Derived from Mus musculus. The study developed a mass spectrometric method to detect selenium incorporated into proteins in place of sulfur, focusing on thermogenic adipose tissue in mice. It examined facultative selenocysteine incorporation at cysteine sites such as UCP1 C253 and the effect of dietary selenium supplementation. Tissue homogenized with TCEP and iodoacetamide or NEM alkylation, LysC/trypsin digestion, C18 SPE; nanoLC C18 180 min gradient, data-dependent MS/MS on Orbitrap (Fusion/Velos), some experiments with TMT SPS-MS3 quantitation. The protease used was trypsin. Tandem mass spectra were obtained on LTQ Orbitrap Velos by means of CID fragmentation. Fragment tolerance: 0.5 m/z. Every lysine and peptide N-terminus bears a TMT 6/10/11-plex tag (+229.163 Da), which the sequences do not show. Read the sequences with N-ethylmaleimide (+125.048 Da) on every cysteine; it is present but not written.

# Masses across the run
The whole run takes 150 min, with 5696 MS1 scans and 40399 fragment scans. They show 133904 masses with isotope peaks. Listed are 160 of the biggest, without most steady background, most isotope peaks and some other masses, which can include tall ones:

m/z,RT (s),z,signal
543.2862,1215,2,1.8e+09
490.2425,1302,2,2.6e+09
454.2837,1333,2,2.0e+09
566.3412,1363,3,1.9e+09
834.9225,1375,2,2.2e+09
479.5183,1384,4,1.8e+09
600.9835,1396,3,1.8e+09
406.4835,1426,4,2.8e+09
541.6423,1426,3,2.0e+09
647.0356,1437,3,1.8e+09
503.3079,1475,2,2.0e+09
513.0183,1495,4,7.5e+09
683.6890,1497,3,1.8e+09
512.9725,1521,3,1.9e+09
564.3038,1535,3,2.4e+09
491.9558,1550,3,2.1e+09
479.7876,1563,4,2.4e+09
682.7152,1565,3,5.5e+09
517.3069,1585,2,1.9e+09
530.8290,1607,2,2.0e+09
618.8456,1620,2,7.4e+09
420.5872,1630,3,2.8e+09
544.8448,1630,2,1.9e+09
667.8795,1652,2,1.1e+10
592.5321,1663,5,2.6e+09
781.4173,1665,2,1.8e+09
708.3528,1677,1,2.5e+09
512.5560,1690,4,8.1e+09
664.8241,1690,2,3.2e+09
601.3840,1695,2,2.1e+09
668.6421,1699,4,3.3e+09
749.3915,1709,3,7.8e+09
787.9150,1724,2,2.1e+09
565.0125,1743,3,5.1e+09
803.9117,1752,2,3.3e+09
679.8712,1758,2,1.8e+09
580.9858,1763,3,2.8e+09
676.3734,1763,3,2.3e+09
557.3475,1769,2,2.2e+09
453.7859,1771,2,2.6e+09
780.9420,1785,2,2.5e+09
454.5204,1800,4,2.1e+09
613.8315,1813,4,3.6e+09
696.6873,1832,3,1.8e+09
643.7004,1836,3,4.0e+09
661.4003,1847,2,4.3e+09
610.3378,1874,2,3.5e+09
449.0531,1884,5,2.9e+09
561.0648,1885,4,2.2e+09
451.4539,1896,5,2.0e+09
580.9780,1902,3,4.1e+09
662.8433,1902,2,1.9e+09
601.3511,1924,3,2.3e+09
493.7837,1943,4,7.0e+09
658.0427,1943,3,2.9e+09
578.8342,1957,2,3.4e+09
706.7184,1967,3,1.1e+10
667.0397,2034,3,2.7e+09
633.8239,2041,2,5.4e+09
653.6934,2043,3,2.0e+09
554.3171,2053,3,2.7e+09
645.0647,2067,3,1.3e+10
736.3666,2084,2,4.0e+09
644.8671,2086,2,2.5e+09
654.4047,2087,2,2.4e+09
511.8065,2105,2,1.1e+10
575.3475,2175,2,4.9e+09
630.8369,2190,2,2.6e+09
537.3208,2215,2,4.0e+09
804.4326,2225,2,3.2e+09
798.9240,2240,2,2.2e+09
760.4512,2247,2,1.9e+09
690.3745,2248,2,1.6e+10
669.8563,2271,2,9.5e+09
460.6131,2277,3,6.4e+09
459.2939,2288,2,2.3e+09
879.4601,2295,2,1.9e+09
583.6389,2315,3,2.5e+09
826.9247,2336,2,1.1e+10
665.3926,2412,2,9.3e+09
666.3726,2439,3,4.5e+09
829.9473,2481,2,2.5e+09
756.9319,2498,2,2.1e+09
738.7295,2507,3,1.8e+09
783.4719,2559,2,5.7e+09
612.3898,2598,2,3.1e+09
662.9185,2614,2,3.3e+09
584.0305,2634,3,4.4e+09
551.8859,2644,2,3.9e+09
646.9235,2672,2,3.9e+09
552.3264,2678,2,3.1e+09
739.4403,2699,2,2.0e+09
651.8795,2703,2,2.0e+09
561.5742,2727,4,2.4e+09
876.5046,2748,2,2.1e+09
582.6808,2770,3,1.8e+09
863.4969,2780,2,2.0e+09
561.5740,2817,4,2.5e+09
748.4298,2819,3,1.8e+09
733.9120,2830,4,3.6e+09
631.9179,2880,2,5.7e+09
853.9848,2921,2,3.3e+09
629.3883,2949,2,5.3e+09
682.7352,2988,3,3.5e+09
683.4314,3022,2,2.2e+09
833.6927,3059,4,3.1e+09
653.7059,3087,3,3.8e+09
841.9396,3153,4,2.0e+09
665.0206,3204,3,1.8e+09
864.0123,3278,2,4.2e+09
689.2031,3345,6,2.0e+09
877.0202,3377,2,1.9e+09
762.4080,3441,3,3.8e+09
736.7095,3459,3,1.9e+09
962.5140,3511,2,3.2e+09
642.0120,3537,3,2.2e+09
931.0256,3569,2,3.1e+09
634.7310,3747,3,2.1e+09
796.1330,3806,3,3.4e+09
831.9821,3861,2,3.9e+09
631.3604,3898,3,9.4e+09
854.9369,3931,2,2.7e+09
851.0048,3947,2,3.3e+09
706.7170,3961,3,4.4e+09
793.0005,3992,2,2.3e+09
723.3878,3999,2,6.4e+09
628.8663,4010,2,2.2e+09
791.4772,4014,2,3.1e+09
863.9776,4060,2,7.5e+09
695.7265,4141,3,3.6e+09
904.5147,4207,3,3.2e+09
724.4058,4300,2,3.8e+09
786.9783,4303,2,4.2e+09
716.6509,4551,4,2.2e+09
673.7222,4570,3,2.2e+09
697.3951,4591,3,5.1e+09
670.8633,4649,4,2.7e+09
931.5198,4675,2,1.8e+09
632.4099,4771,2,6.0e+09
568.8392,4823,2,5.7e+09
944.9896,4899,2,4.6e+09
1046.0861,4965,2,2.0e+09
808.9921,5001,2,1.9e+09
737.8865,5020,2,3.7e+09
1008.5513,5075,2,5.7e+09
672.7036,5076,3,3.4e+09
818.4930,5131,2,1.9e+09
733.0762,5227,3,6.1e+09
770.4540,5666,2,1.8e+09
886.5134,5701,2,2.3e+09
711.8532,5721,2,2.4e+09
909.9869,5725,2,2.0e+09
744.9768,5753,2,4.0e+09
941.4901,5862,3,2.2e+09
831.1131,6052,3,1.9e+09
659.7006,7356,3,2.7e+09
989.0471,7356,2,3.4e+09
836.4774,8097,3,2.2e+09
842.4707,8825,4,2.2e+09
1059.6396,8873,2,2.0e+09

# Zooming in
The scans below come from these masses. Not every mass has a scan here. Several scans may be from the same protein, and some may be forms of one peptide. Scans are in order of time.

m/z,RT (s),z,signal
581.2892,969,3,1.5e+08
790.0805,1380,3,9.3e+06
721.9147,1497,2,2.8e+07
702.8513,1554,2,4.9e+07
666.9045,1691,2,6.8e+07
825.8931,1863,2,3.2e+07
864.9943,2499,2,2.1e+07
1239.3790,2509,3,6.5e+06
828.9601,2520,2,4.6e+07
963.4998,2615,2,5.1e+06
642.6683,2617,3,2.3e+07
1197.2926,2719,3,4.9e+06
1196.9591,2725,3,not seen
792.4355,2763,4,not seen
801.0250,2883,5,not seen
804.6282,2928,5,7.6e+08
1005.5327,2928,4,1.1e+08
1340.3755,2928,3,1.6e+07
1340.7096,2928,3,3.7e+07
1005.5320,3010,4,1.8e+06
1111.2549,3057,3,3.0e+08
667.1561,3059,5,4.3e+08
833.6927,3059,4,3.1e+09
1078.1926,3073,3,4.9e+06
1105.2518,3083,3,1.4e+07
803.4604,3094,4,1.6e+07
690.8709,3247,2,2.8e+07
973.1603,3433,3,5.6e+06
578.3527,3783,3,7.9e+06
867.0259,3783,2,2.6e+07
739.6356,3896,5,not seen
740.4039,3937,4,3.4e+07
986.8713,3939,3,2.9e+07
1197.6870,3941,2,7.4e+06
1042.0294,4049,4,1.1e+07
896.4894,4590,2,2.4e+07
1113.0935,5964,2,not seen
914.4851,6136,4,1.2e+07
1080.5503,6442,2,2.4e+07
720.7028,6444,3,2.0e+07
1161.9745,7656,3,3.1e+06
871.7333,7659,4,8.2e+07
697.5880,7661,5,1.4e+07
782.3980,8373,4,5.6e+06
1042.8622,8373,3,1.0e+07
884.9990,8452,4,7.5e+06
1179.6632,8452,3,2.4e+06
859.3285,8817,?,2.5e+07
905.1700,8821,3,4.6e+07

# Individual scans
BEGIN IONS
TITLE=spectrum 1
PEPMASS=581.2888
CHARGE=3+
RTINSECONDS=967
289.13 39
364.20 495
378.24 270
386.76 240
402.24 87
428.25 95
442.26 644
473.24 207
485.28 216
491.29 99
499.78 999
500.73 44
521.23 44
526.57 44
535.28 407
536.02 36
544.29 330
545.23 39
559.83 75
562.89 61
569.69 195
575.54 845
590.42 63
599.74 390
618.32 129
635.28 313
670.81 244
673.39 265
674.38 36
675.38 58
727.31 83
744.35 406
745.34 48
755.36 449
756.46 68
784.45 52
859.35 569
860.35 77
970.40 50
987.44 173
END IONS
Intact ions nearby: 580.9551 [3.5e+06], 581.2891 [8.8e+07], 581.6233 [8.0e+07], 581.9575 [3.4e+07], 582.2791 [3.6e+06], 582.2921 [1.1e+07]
Sequence: QN[-17.0265]YHQDAEAAINR (50%); else Q[-17.0265]NYHQDAEAAINR (25%)
Source protein: Ferritin heavy chain (Fth1, P09528), if the peptide is right
Peak identities, assuming the first:
y2	289.13
b4++	378.24
y3	402.24
b5++	442.26
y4	473.24
y9-H2O++	485.28
b6++	499.78
b7++	535.28
y5	544.29
y5 iso1	545.23
y10++	562.89
parent-H2O+++	575.54
a3	590.42
b8++	599.74
b3	618.32
b9++	635.28
b10++	670.81
y6	673.39
y6 iso1	674.38
y7	744.35
y7 iso1	745.34
b4	755.36
b4 iso1	756.46
b12++	784.45
y8	859.35
y8 iso1	860.35
y9	987.44

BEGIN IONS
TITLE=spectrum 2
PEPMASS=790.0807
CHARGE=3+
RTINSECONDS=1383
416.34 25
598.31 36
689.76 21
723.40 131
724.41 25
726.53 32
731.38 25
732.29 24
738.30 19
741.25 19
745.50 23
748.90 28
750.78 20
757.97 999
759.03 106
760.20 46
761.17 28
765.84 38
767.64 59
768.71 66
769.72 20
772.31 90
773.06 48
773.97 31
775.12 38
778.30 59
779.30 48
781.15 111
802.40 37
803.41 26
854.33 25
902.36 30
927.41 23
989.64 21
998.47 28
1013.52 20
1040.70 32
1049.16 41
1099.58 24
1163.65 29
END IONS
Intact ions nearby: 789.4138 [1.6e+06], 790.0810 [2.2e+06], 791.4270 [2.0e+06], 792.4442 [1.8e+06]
Sequence: EINQVQVNATNNNNAAATPR (60%)
Source protein: SH3 domain-containing protein 19 (Sh3d19, A0A571BEF4), if the peptide is right
Peak identities:
b17++	998.47
b18++	1049.16

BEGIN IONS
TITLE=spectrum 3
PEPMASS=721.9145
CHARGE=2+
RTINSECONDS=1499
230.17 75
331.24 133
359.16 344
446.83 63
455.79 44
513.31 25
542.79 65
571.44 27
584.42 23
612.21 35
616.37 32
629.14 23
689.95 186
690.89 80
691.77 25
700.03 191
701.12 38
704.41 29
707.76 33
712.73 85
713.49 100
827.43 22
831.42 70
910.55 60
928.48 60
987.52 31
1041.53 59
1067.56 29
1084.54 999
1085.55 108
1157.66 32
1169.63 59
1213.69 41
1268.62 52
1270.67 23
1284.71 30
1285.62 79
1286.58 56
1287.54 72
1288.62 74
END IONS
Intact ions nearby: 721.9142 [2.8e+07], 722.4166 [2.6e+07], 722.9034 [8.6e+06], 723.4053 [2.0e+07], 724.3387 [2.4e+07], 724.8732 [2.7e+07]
Sequence: EPGVNTTLQVR (99%)
Source protein: Calcium uptake protein 2, mitochondrial (Micu2, Q8CD10)
Peak identities:
a1	331.24
b1	359.16
b3	513.31
y10++	542.79
a4	584.42
b4	612.21
y5	616.37
parent-H2O++	712.73
b6	827.43
y7	831.42
b7-H2O	910.55
b7	928.48
y9	987.52
b8	1041.53
y10-NH3	1067.56
y10	1084.54
y10 iso1	1085.55
b9	1169.63
b10	1268.62

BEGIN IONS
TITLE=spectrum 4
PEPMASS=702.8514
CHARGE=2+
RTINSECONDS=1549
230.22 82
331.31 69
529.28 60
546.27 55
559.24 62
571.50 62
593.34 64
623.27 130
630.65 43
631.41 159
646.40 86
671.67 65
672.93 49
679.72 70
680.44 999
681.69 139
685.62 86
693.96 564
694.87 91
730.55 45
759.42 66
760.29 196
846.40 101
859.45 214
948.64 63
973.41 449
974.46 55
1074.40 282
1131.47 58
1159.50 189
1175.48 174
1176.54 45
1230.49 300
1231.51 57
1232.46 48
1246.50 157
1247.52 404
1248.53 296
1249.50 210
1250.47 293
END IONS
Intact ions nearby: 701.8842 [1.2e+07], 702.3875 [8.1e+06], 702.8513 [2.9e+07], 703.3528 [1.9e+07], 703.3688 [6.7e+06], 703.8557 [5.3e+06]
Sequence: TCSNVNWAR (99%)
Source protein: Zinc finger Ran-binding domain-containing protein 2 (Zranb2, Q9R020)
Peak identities:
b1	331.31
y4	546.27
b2	559.24
b3	646.40
parent-H2O++	693.96
y6	759.42
b4	760.29
y7	846.40
b5	859.45
b6	973.41
b6 iso1	974.46
y8	1074.40
a7	1131.47
b7	1159.50
b8	1230.49
b8 iso1	1231.51

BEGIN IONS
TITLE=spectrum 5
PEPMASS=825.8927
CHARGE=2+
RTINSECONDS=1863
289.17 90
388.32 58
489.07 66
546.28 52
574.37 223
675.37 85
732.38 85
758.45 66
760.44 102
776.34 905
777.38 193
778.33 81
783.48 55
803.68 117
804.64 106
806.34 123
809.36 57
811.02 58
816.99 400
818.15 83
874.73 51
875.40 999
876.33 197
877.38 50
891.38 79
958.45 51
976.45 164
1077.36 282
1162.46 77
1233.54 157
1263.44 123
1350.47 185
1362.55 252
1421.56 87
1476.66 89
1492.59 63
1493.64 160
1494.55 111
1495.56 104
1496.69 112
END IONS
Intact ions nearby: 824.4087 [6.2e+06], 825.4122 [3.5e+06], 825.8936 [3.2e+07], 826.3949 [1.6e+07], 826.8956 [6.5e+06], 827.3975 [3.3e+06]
Sequence: ASGEWDTWAENR (99%)
Source protein: SH3 domain-containing protein 19 (Sh3d19, A0A571BEF4)
Peak identities:
y2	289.17
b2	388.32
y4	489.07
a4	546.28
b4	574.37
y5	675.37
a5	732.38
y6-H2O	758.45
b5	760.44
y6	776.34
y6 iso1	777.38
parent-H2O++	816.99
b6	875.40
b6 iso1	876.33
y7	891.38
b7-H2O	958.45
b7	976.45
y8	1077.36
b8	1162.46
b9	1233.54
y10	1263.44
y11	1350.47
b10	1362.55
b11	1476.66

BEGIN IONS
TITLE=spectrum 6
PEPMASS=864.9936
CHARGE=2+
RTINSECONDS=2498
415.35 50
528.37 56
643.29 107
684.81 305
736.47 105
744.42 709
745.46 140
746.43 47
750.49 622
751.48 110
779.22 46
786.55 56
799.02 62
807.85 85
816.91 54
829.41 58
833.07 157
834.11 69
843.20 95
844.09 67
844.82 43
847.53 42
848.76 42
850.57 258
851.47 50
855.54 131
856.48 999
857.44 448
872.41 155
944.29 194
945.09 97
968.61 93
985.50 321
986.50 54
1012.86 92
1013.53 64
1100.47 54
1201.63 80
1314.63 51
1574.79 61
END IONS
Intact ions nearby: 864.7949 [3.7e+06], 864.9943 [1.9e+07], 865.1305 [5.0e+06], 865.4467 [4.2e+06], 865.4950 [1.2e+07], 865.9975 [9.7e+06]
Sequence: GQLTDIPGKMPN (99%)
Source protein: Lysophospholipid acyltransferase 5 (Lpcat3, Q91V01)
Peak identities:
b2	415.35
b3	528.37
b9++	684.81
b5	744.42
b5 iso1	745.46
b10++	750.49
b11++	799.02
a6	829.41
parent-H2O++	856.48
y6	872.41
y7	985.50
y7 iso1	986.50
y8	1100.47
y9	1201.63
y10	1314.63

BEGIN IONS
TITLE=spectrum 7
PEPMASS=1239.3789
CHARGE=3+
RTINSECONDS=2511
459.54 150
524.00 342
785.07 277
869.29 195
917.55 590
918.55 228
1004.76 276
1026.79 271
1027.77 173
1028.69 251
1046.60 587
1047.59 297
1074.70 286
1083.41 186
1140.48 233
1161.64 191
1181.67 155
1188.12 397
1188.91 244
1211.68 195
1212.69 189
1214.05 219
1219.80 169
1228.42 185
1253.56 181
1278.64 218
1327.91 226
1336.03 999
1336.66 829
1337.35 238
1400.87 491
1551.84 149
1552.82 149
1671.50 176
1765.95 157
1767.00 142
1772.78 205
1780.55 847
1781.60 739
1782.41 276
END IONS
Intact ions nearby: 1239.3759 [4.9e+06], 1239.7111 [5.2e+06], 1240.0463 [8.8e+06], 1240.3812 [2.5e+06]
Sequence: VTRPNTSPEKPVSVTINFEDEPSKK (90%)
Source protein: Sodium bicarbonate cotransporter 3 (Slc4a7, Q8BTY2)
Peak identities:
y4++	459.54
y5++	524.00
b10++	785.07
y4	917.55
y4 iso1	918.55
b15++	1026.79
y5-H2O	1028.69
y5	1046.60
y5 iso1	1047.59
b16++	1083.41
b17++	1140.48
y6	1161.64
b9	1211.68
b18++	1214.05
y16++	1253.56
b19++	1278.64
b20++	1336.03
y9	1551.84
y9 iso1	1552.82
y11	1765.95
y11 iso1	1767.00

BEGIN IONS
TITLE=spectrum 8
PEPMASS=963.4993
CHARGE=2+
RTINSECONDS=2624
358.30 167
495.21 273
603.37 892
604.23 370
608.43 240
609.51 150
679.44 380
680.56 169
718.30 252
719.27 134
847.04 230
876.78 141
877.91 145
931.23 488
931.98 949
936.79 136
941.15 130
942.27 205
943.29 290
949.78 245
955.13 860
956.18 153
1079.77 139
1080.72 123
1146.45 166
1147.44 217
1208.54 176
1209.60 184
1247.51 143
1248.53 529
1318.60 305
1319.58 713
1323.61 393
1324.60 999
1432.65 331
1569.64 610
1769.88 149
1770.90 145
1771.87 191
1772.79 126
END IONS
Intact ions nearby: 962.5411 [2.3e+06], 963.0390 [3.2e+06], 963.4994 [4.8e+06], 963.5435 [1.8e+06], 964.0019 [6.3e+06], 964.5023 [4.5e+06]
Sequence: QHLATWIEDQNWR (99%)
Source protein: Signal transducer and activator of transcription (Stat2, Q3UDU1)
Peak identities:
b1	358.30
b2	495.21
y4	603.37
y4 iso1	604.23
b3	608.43
b4	679.44
b4 iso1	680.56
y5	718.30
y5 iso1	719.27
y7-H2O	942.27
y7-NH3	943.29
b7	1079.77
y8	1146.45
b8	1208.54
y9	1247.51
y10	1318.60
b9	1323.61

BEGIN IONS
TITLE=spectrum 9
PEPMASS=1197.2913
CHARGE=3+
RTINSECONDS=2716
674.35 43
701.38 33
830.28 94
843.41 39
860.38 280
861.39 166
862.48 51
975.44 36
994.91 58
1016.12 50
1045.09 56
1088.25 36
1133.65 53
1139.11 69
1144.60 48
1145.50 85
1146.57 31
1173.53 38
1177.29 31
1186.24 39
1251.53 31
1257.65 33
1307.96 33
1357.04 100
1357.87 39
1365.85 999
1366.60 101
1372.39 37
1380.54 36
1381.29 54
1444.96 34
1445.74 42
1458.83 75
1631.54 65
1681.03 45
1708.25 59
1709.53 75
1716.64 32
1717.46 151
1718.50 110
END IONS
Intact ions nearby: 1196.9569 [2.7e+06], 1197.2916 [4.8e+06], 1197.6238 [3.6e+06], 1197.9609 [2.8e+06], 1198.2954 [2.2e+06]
Sequence: VENEEGKCEVTEVN[+0.9840]KLDGEASINNR (75%); else VENEEGKCEVTEVNKLDGEASINNR isolated at M+1 (10%)
Source protein: Activator of 90 kDa heat shock protein ATPase homolog 1 (Ahsa1, Q8BK64)
Peak identities, assuming the first:
y6	674.35
b4	701.38
b5	830.28
y8-NH3	843.41
y8	860.38
y8 iso1	861.39
y9	975.44
y16++	994.91
y18++	1173.53
b15++	1251.53
b17-H2O++ or b17-NH3++	1357.04
b17++	1365.85
y20++	1380.54
y11	1445.74
b19++	1458.83
y24++	1631.54
b24++	1708.25

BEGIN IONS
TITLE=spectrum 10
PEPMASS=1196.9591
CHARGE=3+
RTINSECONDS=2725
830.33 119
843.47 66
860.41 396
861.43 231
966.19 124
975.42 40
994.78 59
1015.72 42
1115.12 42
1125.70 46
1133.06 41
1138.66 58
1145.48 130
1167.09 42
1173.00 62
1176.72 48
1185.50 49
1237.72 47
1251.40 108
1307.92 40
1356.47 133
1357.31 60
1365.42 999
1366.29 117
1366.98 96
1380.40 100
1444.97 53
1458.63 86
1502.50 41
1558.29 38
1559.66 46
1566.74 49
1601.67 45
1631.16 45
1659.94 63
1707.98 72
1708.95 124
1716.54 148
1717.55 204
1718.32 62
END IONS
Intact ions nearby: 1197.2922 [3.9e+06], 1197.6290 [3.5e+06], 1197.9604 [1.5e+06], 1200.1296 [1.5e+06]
Sequence: VENEEGKCEVTEVNKLDGEASINNR (99%)
Source protein: Activator of 90 kDa heat shock protein ATPase homolog 1 (Ahsa1, Q8BK64)
Peak identities:
b5	830.33
y8-NH3	843.47
y8	860.41
y8 iso1	861.43
b12++	966.19
y9	975.42
y16++	994.78
b13++	1015.72
y18++	1173.00
b15++	1251.40
b16++	1307.92
b17-H2O++	1356.47
b17++	1365.42
y20++	1380.40
y21++	1444.97
b19++	1458.63
y12	1559.66
b9	1601.67
b24++	1707.98

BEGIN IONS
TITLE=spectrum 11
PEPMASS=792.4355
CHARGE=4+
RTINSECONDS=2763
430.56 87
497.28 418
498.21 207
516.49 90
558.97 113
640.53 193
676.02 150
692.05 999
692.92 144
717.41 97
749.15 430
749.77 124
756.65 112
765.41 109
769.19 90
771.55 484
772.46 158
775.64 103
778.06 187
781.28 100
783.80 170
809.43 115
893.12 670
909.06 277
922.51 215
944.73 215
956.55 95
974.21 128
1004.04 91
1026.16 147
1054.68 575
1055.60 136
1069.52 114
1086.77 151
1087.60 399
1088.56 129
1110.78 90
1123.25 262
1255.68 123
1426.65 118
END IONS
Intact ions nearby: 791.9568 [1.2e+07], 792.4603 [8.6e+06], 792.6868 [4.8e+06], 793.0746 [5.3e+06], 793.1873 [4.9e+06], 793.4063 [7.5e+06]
Sequence: SHIEIIHGYATFADGPRPTVEVNGK (90%)
Source protein: Glutathione reductase, mitochondrial (Gsr, P47791)
Peak identities:
b8++	558.97
b9++	640.53
b10++	676.02
y11++	692.05
y12++	749.77
b19+++	765.41
y5	775.64
b5	809.43
b14++	893.12
y15++	909.06
b6	922.51
y16++	944.73
y17++	1026.16
y18++	1054.68
b18-H2O++	1087.60
y19++	1123.25

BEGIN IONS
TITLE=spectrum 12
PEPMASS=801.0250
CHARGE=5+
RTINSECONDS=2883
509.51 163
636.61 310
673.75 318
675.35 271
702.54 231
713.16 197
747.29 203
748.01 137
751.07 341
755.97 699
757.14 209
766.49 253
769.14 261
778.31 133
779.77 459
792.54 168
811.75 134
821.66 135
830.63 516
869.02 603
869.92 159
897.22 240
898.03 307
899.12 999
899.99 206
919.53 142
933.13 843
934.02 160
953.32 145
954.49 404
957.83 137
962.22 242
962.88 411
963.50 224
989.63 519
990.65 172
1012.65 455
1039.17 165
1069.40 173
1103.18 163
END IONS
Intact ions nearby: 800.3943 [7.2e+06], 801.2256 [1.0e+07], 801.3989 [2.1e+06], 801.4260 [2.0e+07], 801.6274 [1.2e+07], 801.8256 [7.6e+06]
Sequence: KTETVCTFQDGALVQHQQWD[-18.0106]GKESTITR (25%); else KTETVCTFQDGALVQHQQWDGKEST[-18.0106]ITR (15%); else KTETVCTFQDGALVQHQQWDGKESTIT[-18.0106]R (15%); else KTETVCTFQDGALVQHQQWDGKES[-18.0106]TITR (15%)
Source protein: Fatty acid-binding protein 5 (Fabp5, Q05816), if the peptide is right
Peak identities, assuming the first:
b5++	509.51
b7++	673.75
y10++	702.54
y16+++	713.16
y18+++	755.97
y11++	766.49
b9++	811.75
y12++	830.63
b10++	869.02
y13++	899.12
b12++	933.13
y14++	962.88
y15++	1012.65
b14++	1039.17
y16++	1069.40
b15++	1103.18

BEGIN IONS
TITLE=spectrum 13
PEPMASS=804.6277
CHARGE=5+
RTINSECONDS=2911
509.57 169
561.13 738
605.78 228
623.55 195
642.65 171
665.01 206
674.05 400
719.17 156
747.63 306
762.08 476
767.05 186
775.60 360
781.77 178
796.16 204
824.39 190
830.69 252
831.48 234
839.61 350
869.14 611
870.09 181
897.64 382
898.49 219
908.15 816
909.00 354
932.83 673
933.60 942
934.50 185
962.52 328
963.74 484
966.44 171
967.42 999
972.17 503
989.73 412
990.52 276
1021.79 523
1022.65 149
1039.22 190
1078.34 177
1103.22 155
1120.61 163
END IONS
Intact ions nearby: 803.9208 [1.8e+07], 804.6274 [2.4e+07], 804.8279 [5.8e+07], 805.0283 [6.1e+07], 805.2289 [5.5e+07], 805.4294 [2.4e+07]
Sequence: KTETVCTFQDGALVQHQQWDGKESTITR (90%)
Source protein: Fatty acid-binding protein 5 (Fabp5, Q05816)
Peak identities:
b5++	509.57
b6++	623.55
b7++	674.05
y16+++	719.17
b8++	747.63
y18+++	762.08
b16+++	781.77
b17+++	824.39
y12++	839.61
b10++	869.14
b11++	897.64
y13++	908.15
b20+++	967.42
y14++	972.17
b13++	989.73
y15++	1021.79
b14++	1039.22
y16++	1078.34
b15++	1103.22
y8	1120.61

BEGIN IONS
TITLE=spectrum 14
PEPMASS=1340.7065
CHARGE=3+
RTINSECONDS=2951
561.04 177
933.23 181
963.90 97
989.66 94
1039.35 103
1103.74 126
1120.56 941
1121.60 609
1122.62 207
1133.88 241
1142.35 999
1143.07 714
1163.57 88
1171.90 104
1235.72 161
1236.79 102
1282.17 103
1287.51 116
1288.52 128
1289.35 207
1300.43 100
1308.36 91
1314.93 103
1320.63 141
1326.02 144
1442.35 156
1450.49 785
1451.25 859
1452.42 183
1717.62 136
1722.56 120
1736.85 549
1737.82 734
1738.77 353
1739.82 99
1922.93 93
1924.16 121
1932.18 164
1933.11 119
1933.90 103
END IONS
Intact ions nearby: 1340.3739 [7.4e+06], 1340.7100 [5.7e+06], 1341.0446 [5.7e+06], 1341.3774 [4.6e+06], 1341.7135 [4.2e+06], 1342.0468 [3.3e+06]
Sequence: KTETVCTFQDGALVQHQQWDGKESTITR isolated at M+1 (75%); else KTETVCTFQDGALVQ[+0.9840]HQQWDGKESTITR (5%); else KTETVCTFQ[+0.9840]DGALVQHQQWDGKESTITR (5%)
Source protein: Fatty acid-binding protein 5 (Fabp5, Q05816)
Peak identities, assuming the first:
y8++	561.04
b12++	933.23
b13++ or a5	989.66
b14++	1039.35
y8	1120.56
y8 iso1	1121.60
y18++	1142.35
b16++	1171.90
y9 or b17++	1235.72
b20++	1450.49
b10	1736.85
b10 iso1	1737.82
b27++	1922.93

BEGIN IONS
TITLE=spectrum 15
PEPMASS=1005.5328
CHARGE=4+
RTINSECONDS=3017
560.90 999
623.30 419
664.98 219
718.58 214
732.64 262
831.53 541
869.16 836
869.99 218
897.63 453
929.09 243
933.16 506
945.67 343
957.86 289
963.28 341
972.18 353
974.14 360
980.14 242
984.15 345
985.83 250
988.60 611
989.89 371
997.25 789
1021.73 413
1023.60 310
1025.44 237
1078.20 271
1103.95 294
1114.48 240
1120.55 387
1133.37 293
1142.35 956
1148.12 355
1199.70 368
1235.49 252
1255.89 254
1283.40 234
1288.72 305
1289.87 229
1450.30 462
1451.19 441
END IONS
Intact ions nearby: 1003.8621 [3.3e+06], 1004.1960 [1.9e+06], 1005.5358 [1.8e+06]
Same neutral mass as scan 13, at another charge, but 2 min later. The peaks in common include scan 13's b6++, b10++, b11++, y8, y14++, y15++ and y16++.
Sequence: KTETVCTFQDGALVQHQQWDGKESTITR (90%)
Source protein: Fatty acid-binding protein 5 (Fabp5, Q05816)
Peak identities:
y8++	560.90
b6++	623.30
b7-H2O++	664.98
b10++	869.16
b11++	897.63
b19+++	929.09
b12++	933.16
y14++	972.18
y15++	1021.73
y16++	1078.20
y8	1120.55
y18-H2O++	1133.37
y18++	1142.35
y19++	1199.70
y9 or b17++	1235.49
b20++	1450.30

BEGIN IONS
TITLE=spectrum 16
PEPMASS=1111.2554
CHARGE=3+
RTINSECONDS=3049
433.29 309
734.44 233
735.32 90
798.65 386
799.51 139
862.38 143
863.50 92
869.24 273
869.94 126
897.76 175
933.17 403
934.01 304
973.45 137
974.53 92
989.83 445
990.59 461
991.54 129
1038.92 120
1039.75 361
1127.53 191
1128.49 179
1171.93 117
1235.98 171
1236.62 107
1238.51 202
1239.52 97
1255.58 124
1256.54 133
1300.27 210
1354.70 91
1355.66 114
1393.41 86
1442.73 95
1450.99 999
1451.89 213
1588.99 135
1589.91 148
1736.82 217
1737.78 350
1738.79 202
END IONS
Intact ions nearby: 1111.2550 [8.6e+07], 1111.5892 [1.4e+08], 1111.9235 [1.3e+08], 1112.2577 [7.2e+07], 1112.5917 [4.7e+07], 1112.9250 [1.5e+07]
Relative to scan 15, this peptide measures about 687.36 Da lighter. Shared peaks include scan 15's b10++, b11++ and b12++. Moved by the same mass, divided by the ion's charge: that scan's y8 to 433.29 (y2 here), y18++ to 798.65 (y12++ here).
Sequence: KTETVCTFQDGALVQHQQWDGK (90%)
Source protein: Fatty acid-binding protein 5 (Fabp5, Q05816)
Peak identities:
y2	433.29
y4	734.44
y4 iso1	735.32
y12++	798.65
y5	862.38
y5 iso1	863.50
b10++	869.24
b11++	897.76
b12++	933.17
y6-NH3	973.45
y6-NH3 iso1	974.53
b13++	989.83
y6	990.59
y6 iso1	991.54
b14++	1038.92
y7	1127.53
b16++	1171.93
b17++	1235.98
y8-NH3	1238.51
y8-NH3 iso1	1239.52
y8	1255.58
y9	1354.70
b10	1736.82

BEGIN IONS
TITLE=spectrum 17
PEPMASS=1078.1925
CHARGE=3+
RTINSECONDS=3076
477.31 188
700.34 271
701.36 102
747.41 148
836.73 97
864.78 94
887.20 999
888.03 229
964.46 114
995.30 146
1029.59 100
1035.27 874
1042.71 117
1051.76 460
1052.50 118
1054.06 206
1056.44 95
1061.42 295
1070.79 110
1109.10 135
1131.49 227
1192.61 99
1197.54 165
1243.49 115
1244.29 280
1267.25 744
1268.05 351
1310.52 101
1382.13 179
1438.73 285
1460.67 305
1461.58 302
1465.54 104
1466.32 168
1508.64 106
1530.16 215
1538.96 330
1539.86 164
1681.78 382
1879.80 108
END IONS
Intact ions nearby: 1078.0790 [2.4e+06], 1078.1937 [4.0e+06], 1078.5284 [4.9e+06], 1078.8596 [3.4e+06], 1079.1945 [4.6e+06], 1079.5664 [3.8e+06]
Sequence: QIGGDGMQDITDTYKFQEGQEEER (90%)
Source protein: Coagulation factor XIII A chain (F13a1, Q8BH61)
Peak identities:
b5	700.34
b5 iso1	701.36
y6	747.41
y11++	836.73
y12++	887.20
y14++	995.30
y15-H2O++	1042.71
y15++	1051.76
y16++	1109.10
b9	1131.49
b18++	1243.49
y19++	1267.25
b12	1460.67
b12 iso1	1461.58
b22++	1465.54
y10	1508.64
b23++	1530.16

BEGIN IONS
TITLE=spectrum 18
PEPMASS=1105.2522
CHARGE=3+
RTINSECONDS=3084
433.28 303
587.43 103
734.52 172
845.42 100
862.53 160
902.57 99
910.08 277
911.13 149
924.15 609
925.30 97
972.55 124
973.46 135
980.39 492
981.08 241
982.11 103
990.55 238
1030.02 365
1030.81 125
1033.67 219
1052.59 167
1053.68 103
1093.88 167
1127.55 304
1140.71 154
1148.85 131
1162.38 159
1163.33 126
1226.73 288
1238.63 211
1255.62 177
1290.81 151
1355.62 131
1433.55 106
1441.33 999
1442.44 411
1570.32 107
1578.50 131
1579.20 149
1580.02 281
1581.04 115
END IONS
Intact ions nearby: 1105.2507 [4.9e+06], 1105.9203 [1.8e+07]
Sequence: KTETVCTFQD[-18.0106]GALVQHQQWDGK (45%); else KTETVCT[-18.0106]FQDGALVQHQQWDGK (15%); else KT[-18.0106]ETVCTFQDGALVQHQQWDGK (10%); else KTET[-18.0106]VCTFQDGALVQHQQWDGK (10%)
Source protein: Fatty acid-binding protein 5 (Fabp5, Q05816), if the peptide is right
Peak identities, assuming the first:
y2	433.28
b1	587.43
y4 or y10++	734.52
y5-NH3	845.42
y5	862.53
y21+++	910.08
b12++	924.15
y6-H2O	972.55
y6-NH3	973.46
b13++ or b21+++	980.39
y6	990.55
b14++	1030.02
y7	1127.55
b17++	1226.73
y8-NH3	1238.63
y8	1255.62
b18++	1290.81
y21-NH3++ or y21-H2O++	1355.62
b20++	1441.33

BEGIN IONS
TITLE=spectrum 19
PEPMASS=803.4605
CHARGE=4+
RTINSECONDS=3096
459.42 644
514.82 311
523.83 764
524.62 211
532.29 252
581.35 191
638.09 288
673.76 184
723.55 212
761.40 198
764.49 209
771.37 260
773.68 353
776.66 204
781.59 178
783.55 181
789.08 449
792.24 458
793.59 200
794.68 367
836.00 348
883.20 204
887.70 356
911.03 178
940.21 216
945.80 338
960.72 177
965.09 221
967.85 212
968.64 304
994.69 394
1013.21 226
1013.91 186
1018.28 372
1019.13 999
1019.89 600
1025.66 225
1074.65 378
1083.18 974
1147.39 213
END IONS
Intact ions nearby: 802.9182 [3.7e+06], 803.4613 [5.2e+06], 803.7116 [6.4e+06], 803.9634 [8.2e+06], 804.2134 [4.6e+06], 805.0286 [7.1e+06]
Sequence: YSPEKPVSVTINFEDEPSKK (99%)
Source protein: a variant or close relative of Sodium bicarbonate cotransporter 3 (Slc4a7, Q8BTY2)
Peak identities:
y4++	459.42
b5++	532.29
b8++	673.76
b9++	723.55
y9++	776.66
y16+++	836.00
b12++	887.70
b14++	1025.66
y15++	1074.65
b15++	1083.18

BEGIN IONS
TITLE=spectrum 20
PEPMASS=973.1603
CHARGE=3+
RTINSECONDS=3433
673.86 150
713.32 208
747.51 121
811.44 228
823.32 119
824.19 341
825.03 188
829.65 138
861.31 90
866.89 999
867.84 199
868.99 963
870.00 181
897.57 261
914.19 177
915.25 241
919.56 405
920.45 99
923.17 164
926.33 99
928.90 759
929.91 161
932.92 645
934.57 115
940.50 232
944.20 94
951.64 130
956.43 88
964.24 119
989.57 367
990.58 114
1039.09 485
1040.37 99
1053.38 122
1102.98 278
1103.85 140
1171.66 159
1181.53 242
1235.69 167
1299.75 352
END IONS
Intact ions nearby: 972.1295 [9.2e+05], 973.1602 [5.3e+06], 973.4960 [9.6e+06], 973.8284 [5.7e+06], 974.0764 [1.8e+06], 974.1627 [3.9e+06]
Compared with scan 16, this peptide measures about 414.29 Da lighter. Shared peaks include scan 16's b10++, b11++, b12++, b13++, b14++, b16++ and b17++. Moved by the same mass: that scan's y7 to 713.32 (y5 here), y9 to 940.50 (y7 here).
Sequence: KTETVCTFQDGALVQHQQWD (99%)
Source protein: Fatty acid-binding protein 5 (Fabp5, Q05816)
Peak identities:
b7++	673.86
y5	713.32
b8++	747.51
b9++	811.44
y6-H2O	823.32
b17+++	824.19
b18+++	866.89
b10++	868.99
b11++	897.57
b19+++	928.90
b12++	932.92
y7	940.50
b13++	989.57
b14++	1039.09
y8	1053.38
b15++	1102.98
b16++	1171.66
y10	1181.53
b17++	1235.69
b18++	1299.75

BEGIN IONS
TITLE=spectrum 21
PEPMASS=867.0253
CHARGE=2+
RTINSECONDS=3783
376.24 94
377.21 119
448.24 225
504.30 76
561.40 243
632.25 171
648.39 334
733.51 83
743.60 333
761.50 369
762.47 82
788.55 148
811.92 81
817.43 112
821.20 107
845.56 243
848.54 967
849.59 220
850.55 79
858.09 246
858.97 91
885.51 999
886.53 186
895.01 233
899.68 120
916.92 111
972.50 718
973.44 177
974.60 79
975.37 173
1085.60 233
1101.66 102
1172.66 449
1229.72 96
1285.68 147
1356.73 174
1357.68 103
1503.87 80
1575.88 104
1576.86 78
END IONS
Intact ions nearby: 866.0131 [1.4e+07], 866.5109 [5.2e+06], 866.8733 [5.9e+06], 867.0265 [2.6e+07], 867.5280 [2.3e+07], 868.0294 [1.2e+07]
Sequence: FALSLSPGVQQK (99%)
Source protein: Myeloid differentiation primary response protein MyD88 (Myd88, P22366)
Peak identities:
y1	376.24
b1	377.21
b2	448.24
y2	504.30
b3	561.40
y3	632.25
b4	648.39
a5	733.51
b5	761.50
b5 iso1	762.47
y5	788.55
b6	848.54
b6 iso1	849.59
parent-H2O++	858.09
y6	885.51
y6 iso1	886.53
y7	972.50
y7 iso1	973.44
y8	1085.60
b9	1101.66
y9	1172.66
b10	1229.72
y10	1285.68
y11	1356.73

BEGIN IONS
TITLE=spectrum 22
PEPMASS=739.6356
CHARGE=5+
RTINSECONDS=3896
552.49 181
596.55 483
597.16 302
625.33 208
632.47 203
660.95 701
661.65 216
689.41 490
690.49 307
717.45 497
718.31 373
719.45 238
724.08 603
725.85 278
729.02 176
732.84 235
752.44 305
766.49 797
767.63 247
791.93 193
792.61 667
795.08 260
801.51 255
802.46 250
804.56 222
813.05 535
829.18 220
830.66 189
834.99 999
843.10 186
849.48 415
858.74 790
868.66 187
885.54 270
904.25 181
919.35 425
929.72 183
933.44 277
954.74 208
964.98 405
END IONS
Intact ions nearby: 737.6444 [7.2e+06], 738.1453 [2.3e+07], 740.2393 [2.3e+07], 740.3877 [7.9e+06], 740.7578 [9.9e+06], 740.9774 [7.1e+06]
Sequence: EALAIAVSHAGAPIANAATQTKPLHIGNAAK (99%)
Source protein: Cis-aconitate decarboxylase (Acod1, P54987)
Peak identities:
b11++	625.33
y4	632.47
y5	689.41
b15++	801.51
y11++	804.56
y21+++	834.99
b22+++ or b16-H2O++	849.48
b16++ or y22+++	858.74
y12++	868.66
b24+++ or y13++	919.35
b18++	929.72
y24+++	933.44
y14++	954.74

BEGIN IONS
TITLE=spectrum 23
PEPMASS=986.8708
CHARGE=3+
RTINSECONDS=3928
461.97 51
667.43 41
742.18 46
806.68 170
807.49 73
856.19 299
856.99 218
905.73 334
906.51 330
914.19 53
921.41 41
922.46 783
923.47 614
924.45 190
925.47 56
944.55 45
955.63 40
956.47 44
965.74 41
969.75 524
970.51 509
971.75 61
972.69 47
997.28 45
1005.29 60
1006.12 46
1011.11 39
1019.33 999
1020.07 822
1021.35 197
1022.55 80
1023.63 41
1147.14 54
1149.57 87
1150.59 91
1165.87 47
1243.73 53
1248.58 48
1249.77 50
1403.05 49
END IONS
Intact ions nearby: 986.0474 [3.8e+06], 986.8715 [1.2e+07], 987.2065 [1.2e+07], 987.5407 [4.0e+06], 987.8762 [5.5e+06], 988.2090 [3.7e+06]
Sequence: MDKNASTFEEVVQVPSAYQK (90%)
Source protein: Src substrate cortactin (Cttn, Q60598)
Peak identities:
y6++	461.97
y3	667.43
b10++	806.68
b11++	856.19
b12++	905.73
y6	922.46
b13++	969.75
b14++	1019.33
y7	1021.35
y7 iso1	1022.55
y8	1149.57
y9	1248.58

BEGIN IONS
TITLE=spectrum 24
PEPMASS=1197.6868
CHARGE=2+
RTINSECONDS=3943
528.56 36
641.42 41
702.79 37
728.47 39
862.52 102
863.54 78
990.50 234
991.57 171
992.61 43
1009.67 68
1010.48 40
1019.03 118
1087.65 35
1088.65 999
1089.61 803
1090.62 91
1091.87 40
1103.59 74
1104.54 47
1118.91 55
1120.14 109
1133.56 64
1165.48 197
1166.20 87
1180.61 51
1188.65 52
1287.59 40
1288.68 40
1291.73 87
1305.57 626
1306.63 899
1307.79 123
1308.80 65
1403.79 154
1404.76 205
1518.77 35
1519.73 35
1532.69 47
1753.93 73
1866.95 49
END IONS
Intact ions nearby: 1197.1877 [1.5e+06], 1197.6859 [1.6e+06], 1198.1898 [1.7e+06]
Sequence: QGILSFDLSDPEKEK isolated at M+1 (99%)
Source protein: Trafficking protein particle complex subunit 11 (Trappc11, B2RXC1)
Peak identities:
b4	641.42
b5	728.47
y3	862.52
b7	990.50
y4	991.57
y4 iso1	992.61
y14++	1019.03
y5	1088.65
y5 iso1	1089.61
b8	1103.59
b8 iso1	1104.54
b10-H2O	1287.59
b10	1305.57
y8	1403.79
y9	1518.77
y9 iso1	1519.73

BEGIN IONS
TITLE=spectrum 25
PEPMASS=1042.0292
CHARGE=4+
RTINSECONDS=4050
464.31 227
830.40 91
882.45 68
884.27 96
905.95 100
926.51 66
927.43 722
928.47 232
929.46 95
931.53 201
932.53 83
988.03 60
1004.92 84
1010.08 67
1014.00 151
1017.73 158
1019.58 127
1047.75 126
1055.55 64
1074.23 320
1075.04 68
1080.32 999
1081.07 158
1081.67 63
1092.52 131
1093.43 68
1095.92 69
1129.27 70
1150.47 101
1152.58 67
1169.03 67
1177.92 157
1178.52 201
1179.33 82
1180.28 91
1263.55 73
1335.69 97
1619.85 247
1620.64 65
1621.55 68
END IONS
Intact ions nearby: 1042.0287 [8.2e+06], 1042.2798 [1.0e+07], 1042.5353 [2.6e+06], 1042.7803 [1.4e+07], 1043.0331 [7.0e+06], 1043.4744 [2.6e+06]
Sequence: RLS[+79.9663]LTPDPEKGEPPALDPESQGGEAQPPECK (50%); else RLSLT[+79.9663]PDPEKGEPPALDPESQGGEAQPPECK (35%)
Source protein: FK506-binding protein 15 (Fkbp15, Q6P9Q6)
Peak identities, assuming the first:
y5++	464.31
y4	830.40
b12-H3PO4++	882.45
y14++	905.95
y5	927.43
y5 iso1	928.47
b25-H3PO4+++	1004.92
b24+++	1014.00
parent-H3PO4++++	1017.73
b26-H3PO4+++	1047.75
b26-H2O+++ or b7-H2O	1074.23
b26+++	1080.32
b7	1092.52
b7 iso1	1093.43
b17-H3PO4++	1129.27
y19++	1152.58
b17-H2O++	1169.03
b17++	1178.52

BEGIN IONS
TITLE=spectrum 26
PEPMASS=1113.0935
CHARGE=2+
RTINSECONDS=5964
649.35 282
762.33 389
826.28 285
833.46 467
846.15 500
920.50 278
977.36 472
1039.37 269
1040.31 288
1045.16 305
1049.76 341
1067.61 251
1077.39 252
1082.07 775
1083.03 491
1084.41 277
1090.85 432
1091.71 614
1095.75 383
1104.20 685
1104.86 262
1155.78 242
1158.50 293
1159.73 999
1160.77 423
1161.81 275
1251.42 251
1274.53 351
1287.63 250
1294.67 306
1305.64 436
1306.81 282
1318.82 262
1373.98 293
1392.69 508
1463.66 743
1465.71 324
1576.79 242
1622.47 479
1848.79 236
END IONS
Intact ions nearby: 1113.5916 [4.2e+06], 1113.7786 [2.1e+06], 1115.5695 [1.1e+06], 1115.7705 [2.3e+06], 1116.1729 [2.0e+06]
Sequence: FNGTIASFNINTNAWVAR (90%)
Source protein: Lysophospholipid acyltransferase 5 (Lpcat3, Q91V01)
Peak identities:
b4	649.35
b5	762.33
b6	833.46
b7	920.50
b8	1067.61
parent-H2O++	1104.20
parent-NH3++	1104.86
y10	1158.50
y11-H2O	1287.63
b10	1294.67
y11	1305.64
y11 iso1	1306.81
y12	1392.69
y13	1463.66
y14	1576.79
y17	1848.79

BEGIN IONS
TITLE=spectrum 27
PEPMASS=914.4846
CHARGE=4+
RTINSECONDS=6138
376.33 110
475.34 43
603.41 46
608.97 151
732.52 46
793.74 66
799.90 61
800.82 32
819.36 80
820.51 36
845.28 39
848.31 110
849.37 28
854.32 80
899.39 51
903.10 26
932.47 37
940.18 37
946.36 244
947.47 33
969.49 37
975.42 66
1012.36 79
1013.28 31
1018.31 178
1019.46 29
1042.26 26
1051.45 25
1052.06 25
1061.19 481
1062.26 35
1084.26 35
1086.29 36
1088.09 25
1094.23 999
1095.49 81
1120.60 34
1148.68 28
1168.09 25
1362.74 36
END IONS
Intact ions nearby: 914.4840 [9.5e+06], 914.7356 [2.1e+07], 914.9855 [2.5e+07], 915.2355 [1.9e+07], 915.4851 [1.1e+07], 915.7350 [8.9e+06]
Sequence: LATDKNDPHLCDFIETYYLSEQVK (90%)
Source protein: Ferritin heavy chain (Fth1, P09528)
Peak identities:
y1	376.33
y2	475.34
y3	603.41
b7++	608.97
y4	732.52
y5	819.36
y5 iso1	820.51
b17-H2O+++	848.31
b17+++	854.32
b19+++	946.36
b21+++ or b13-H2O++	1018.31
b22+++	1061.19
b14++	1084.26
b23+++ or y15-H2O++	1094.23
y7	1095.49
b15++	1148.68

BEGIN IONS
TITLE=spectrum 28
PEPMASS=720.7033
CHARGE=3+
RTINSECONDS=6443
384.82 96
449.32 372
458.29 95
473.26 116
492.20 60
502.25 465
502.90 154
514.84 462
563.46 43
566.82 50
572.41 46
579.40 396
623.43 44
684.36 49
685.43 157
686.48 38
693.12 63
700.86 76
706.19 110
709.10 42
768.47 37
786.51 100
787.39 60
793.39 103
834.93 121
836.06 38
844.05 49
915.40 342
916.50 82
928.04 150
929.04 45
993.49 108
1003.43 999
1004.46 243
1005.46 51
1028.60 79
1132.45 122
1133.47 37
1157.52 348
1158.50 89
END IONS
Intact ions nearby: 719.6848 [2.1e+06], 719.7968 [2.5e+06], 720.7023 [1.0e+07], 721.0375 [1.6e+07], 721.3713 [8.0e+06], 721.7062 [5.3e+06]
Sequence: AGDVITELEPIDDAWMR (99%)
Source protein: SH3 domain-containing protein 19 (Sh3d19, A0A571BEF4)
Peak identities:
b7++	458.29
b3	473.26
y3	492.20
y8++	502.25
b8++	514.84
y9++	566.82
b4	572.41
b9++	579.40
y10++	623.43
b11++	684.36
b5	685.43
b5 iso1	686.48
b6-H2O	768.47
b6	786.51
b6 iso1	787.39
y6	793.39
b14++	834.93
b7	915.40
b7 iso1	916.50
b15++	928.04
b16++	993.49
y8	1003.43
y8 iso1	1004.46
b8	1028.60
y9	1132.45
y9 iso1	1133.47
b9	1157.52
b9 iso1	1158.50

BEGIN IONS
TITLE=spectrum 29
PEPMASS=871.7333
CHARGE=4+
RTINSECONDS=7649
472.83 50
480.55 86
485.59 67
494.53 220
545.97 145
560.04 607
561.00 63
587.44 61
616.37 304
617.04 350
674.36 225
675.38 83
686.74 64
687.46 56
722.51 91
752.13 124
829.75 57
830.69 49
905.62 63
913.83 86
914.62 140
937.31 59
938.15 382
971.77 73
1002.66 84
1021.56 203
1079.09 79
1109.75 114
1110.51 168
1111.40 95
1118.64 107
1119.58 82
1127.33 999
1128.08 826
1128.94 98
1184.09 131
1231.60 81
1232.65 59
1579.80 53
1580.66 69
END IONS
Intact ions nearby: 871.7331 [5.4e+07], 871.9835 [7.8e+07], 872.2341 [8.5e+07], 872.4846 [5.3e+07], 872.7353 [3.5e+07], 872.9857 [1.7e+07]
Sequence: KPTTTMIPDVDCLLWAIGRDPNSK (90%)
Source protein: Glutathione reductase, mitochondrial (Gsr, P47791)
Peak identities:
b5++	494.53
b6++	560.04
b1	587.44
b7++	616.37
y4	674.36
y4 iso1	675.38
y10++	686.74
b9++	722.51
y17+++	752.13
b11++	829.75
y13++	913.83
y14++	971.77
y7	1002.66
b6	1118.64
b6 iso1	1119.58
y17++	1127.33
y18++	1184.09
b7	1231.60

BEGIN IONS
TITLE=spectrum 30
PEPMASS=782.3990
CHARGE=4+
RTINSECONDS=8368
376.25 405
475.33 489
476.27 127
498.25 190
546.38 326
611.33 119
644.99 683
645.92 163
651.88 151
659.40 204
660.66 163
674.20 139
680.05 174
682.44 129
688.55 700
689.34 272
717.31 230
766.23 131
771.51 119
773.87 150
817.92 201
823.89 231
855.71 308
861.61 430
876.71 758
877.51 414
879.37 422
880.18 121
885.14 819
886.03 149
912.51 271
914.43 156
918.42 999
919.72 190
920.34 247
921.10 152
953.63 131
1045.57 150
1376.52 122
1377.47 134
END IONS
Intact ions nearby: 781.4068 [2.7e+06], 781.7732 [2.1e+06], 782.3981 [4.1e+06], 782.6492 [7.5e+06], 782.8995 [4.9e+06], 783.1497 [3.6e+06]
Sequence: NLMNVLMNESPDPEPDCDVLAVK (90%)
Source protein: Trafficking protein particle complex subunit 11 (Trappc11, B2RXC1)
Peak identities:
y1	376.25
y2	475.33
y2 iso1	476.27
y3	546.38
b9++	644.99
y4	659.40
b10++	688.55
y13++	876.71
b6	914.43
y14++	920.34
b7	1045.57
b22++	1376.52

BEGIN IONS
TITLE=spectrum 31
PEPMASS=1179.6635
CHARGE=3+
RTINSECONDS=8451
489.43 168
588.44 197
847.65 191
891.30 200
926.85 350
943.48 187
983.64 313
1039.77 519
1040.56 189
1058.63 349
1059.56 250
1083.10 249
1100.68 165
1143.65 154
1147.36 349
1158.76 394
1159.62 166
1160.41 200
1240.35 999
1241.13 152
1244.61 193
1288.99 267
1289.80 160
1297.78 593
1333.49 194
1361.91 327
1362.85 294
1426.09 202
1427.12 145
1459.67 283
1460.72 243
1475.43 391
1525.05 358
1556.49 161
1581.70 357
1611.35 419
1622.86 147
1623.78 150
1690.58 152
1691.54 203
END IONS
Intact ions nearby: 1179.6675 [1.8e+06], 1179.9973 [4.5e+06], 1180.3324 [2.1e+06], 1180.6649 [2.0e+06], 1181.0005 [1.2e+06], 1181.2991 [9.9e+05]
Sequence: SPASIEELRPLEAASAILSQADNEQVVLK (99%)
Source protein: Guanine nucleotide-binding protein-like 3 (Gnl3, Q8CI11)
Peak identities:
y2	489.43
y3	588.44
b14++	847.65
b15++	891.30
b16++	926.85
b7	943.48
b18++	1039.77
y7	1058.63
y7 iso1	1059.56
b19++	1083.10
b20++	1147.36
b22++	1240.35
y9	1244.61
y22-H2O++ or b23-NH3++	1288.99
y22++	1297.78
b24++	1361.91
b25++	1426.09
y11	1459.67
y11 iso1	1460.72
b26++	1475.43
b27++	1525.05
b28++	1581.70
y28++	1611.35
b13	1622.86
b13 iso1	1623.78

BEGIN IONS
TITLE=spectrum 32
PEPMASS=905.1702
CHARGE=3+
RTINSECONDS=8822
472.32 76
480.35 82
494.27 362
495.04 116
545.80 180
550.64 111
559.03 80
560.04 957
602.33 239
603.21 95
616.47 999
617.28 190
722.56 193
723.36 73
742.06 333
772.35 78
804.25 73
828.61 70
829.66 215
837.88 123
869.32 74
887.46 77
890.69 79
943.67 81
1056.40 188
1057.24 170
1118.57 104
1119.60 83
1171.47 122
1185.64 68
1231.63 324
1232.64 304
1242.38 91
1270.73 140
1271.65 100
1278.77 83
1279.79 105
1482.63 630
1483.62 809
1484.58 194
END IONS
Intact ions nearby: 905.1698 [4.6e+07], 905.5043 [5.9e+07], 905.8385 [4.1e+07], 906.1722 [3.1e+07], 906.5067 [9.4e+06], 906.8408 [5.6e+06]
Compared with scan 29, this peptide measures about 770.42 Da lighter. The peaks in common include that scan's b5++, b6, b6++, b7, b7++, b9++ and b11++. Moved by the same mass, divided by the ion's charge: scan 29's y17++ to 742.06 (y12++ here).
Sequence: KPTTTMIPDVDCLLWAIGR (90%)
Source protein: Glutathione reductase, mitochondrial (Gsr, P47791)
Peak identities:
b5++	494.27
b6++	560.04
y5	602.33
y5 iso1	603.21
b7++	616.47
b9++	722.56
y12++	742.06
b10++	772.35
y7	828.61
b11++	829.66
b4-NH3	869.32
b12++	943.67
y8 or b14++	1056.40
b6	1118.57
b6 iso1	1119.60
y9	1171.47
b7	1231.63
b7 iso1	1232.64
y12	1482.63

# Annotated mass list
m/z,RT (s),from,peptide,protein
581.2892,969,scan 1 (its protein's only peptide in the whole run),QN[-17.0265]YHQDAEAAINR (only a guess),"Fth1, if the peptide is right (rests on one peptide)"
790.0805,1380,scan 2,EINQVQVNATNNNNAAATPR (uncertain),"Sh3d19, if the peptide is right"
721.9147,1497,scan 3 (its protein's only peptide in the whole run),EPGVNTTLQVR,Micu2 (rests on one peptide)
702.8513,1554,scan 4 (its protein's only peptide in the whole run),TCSNVNWAR,Zranb2 (rests on one peptide)
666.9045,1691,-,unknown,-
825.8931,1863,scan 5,ASGEWDTWAENR,Sh3d19
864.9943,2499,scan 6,GQLTDIPGKMPN,Lpcat3
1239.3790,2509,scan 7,VTRPNTSPEKPVSVTINFEDEPSKK,Slc4a7
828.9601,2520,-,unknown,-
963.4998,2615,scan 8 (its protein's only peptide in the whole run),QHLATWIEDQNWR,Stat2 (rests on one peptide)
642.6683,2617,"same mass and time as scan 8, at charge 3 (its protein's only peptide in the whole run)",QHLATWIEDQNWR,Stat2 (rests on one peptide)
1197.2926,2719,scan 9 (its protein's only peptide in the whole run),VENEEGKCEVTEVN[+0.9840]KLDGEASINNR (modification uncertain),Ahsa1 (rests on one peptide)
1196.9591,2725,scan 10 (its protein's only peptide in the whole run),VENEEGKCEVTEVNKLDGEASINNR,Ahsa1 (rests on one peptide)
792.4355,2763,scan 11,SHIEIIHGYATFADGPRPTVEVNGK,Gsr
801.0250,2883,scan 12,KTETVCTFQDGALVQHQQWD[-18.0106]GKESTITR (only a guess),"Fabp5, if the peptide is right"
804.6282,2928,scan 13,KTETVCTFQDGALVQHQQWDGKESTITR,Fabp5
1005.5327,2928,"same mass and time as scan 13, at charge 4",KTETVCTFQDGALVQHQQWDGKESTITR,Fabp5
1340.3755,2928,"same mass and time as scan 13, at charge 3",KTETVCTFQDGALVQHQQWDGKESTITR,Fabp5
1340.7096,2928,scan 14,KTETVCTFQDGALVQHQQWDGKESTITR isolated at M+1 (modification uncertain),Fabp5
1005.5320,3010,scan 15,KTETVCTFQDGALVQHQQWDGKESTITR,Fabp5
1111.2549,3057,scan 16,KTETVCTFQDGALVQHQQWDGK,Fabp5
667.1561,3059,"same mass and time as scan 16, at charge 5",KTETVCTFQDGALVQHQQWDGK,Fabp5
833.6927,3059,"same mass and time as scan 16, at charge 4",KTETVCTFQDGALVQHQQWDGK,Fabp5
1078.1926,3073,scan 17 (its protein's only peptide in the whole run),QIGGDGMQDITDTYKFQEGQEEER,F13a1 (rests on one peptide)
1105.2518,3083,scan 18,KTETVCTFQD[-18.0106]GALVQHQQWDGK (only a guess),"Fabp5, if the peptide is right"
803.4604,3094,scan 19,YSPEKPVSVTINFEDEPSKK,a variant or close relative of Slc4a7
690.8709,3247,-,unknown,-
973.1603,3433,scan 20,KTETVCTFQDGALVQHQQWD,Fabp5
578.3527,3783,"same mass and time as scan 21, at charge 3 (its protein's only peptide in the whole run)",FALSLSPGVQQK,Myd88 (rests on one peptide)
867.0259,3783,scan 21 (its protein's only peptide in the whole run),FALSLSPGVQQK,Myd88 (rests on one peptide)
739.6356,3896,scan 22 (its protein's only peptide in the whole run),EALAIAVSHAGAPIANAATQTKPLHIGNAAK,Acod1 (rests on one peptide)
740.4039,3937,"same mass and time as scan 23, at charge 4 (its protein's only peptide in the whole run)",MDKNASTFEEVVQVPSAYQK,Cttn (rests on one peptide)
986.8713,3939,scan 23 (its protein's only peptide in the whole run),MDKNASTFEEVVQVPSAYQK,Cttn (rests on one peptide)
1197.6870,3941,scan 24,QGILSFDLSDPEKEK isolated at M+1,Trappc11
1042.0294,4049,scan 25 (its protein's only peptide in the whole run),RLS[+79.9663]LTPDPEKGEPPALDPESQGGEAQPPECK (site uncertain),Fkbp15 (rests on one peptide)
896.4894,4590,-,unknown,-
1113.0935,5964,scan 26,FNGTIASFNINTNAWVAR,Lpcat3
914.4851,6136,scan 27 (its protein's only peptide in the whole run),LATDKNDPHLCDFIETYYLSEQVK,Fth1 (rests on one peptide)
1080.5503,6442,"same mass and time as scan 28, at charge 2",AGDVITELEPIDDAWMR,Sh3d19
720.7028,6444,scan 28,AGDVITELEPIDDAWMR,Sh3d19
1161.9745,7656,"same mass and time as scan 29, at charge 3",KPTTTMIPDVDCLLWAIGRDPNSK,Gsr
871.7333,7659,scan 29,KPTTTMIPDVDCLLWAIGRDPNSK,Gsr
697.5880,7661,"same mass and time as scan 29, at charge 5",KPTTTMIPDVDCLLWAIGRDPNSK,Gsr
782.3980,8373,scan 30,NLMNVLMNESPDPEPDCDVLAVK,Trappc11
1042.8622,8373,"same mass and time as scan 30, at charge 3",NLMNVLMNESPDPEPDCDVLAVK,Trappc11
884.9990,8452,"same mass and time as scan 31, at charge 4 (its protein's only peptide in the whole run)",SPASIEELRPLEAASAILSQADNEQVVLK,Gnl3 (rests on one peptide)
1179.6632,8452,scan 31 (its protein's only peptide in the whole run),SPASIEELRPLEAASAILSQADNEQVVLK,Gnl3 (rests on one peptide)
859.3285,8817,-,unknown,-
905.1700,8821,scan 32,KPTTTMIPDVDCLLWAIGR,Gsr

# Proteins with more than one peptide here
- Scans 5 and 28: 2 peptides of SH3 domain-containing protein 19 (Sh3d19, A0A571BEF4). These scans cover residues 340-351 and 1028-1044 of its 1065 residues. Scan 2 may belong here too.
- Scans 6 and 26: 2 peptides of Lysophospholipid acyltransferase 5 (Lpcat3, Q91V01). These scans cover residues 214-225 and 330-347 of its 487 residues.
- Scans 7 and 19: 2 peptides of Sodium bicarbonate cotransporter 3 (Slc4a7, Q8BTY2) or of its close relatives.
- Scans 11, 29 and 32: 3 peptides of Glutathione reductase, mitochondrial (Gsr, P47791). These scans cover residues 143-167 and 295-318 of its 500 residues.
- Scans 13, 14, 15, 16 and 20: 3 peptides of Fatty acid-binding protein 5 (Fabp5, Q05816). These scans cover residues 82-109 of its 135 residues. Scans 12 and 18 may belong here too.
- Scans 24 and 30: 2 peptides of Trafficking protein particle complex subunit 11 (Trappc11, B2RXC1). These scans cover residues 399-413 and 537-559 of its 1133 residues.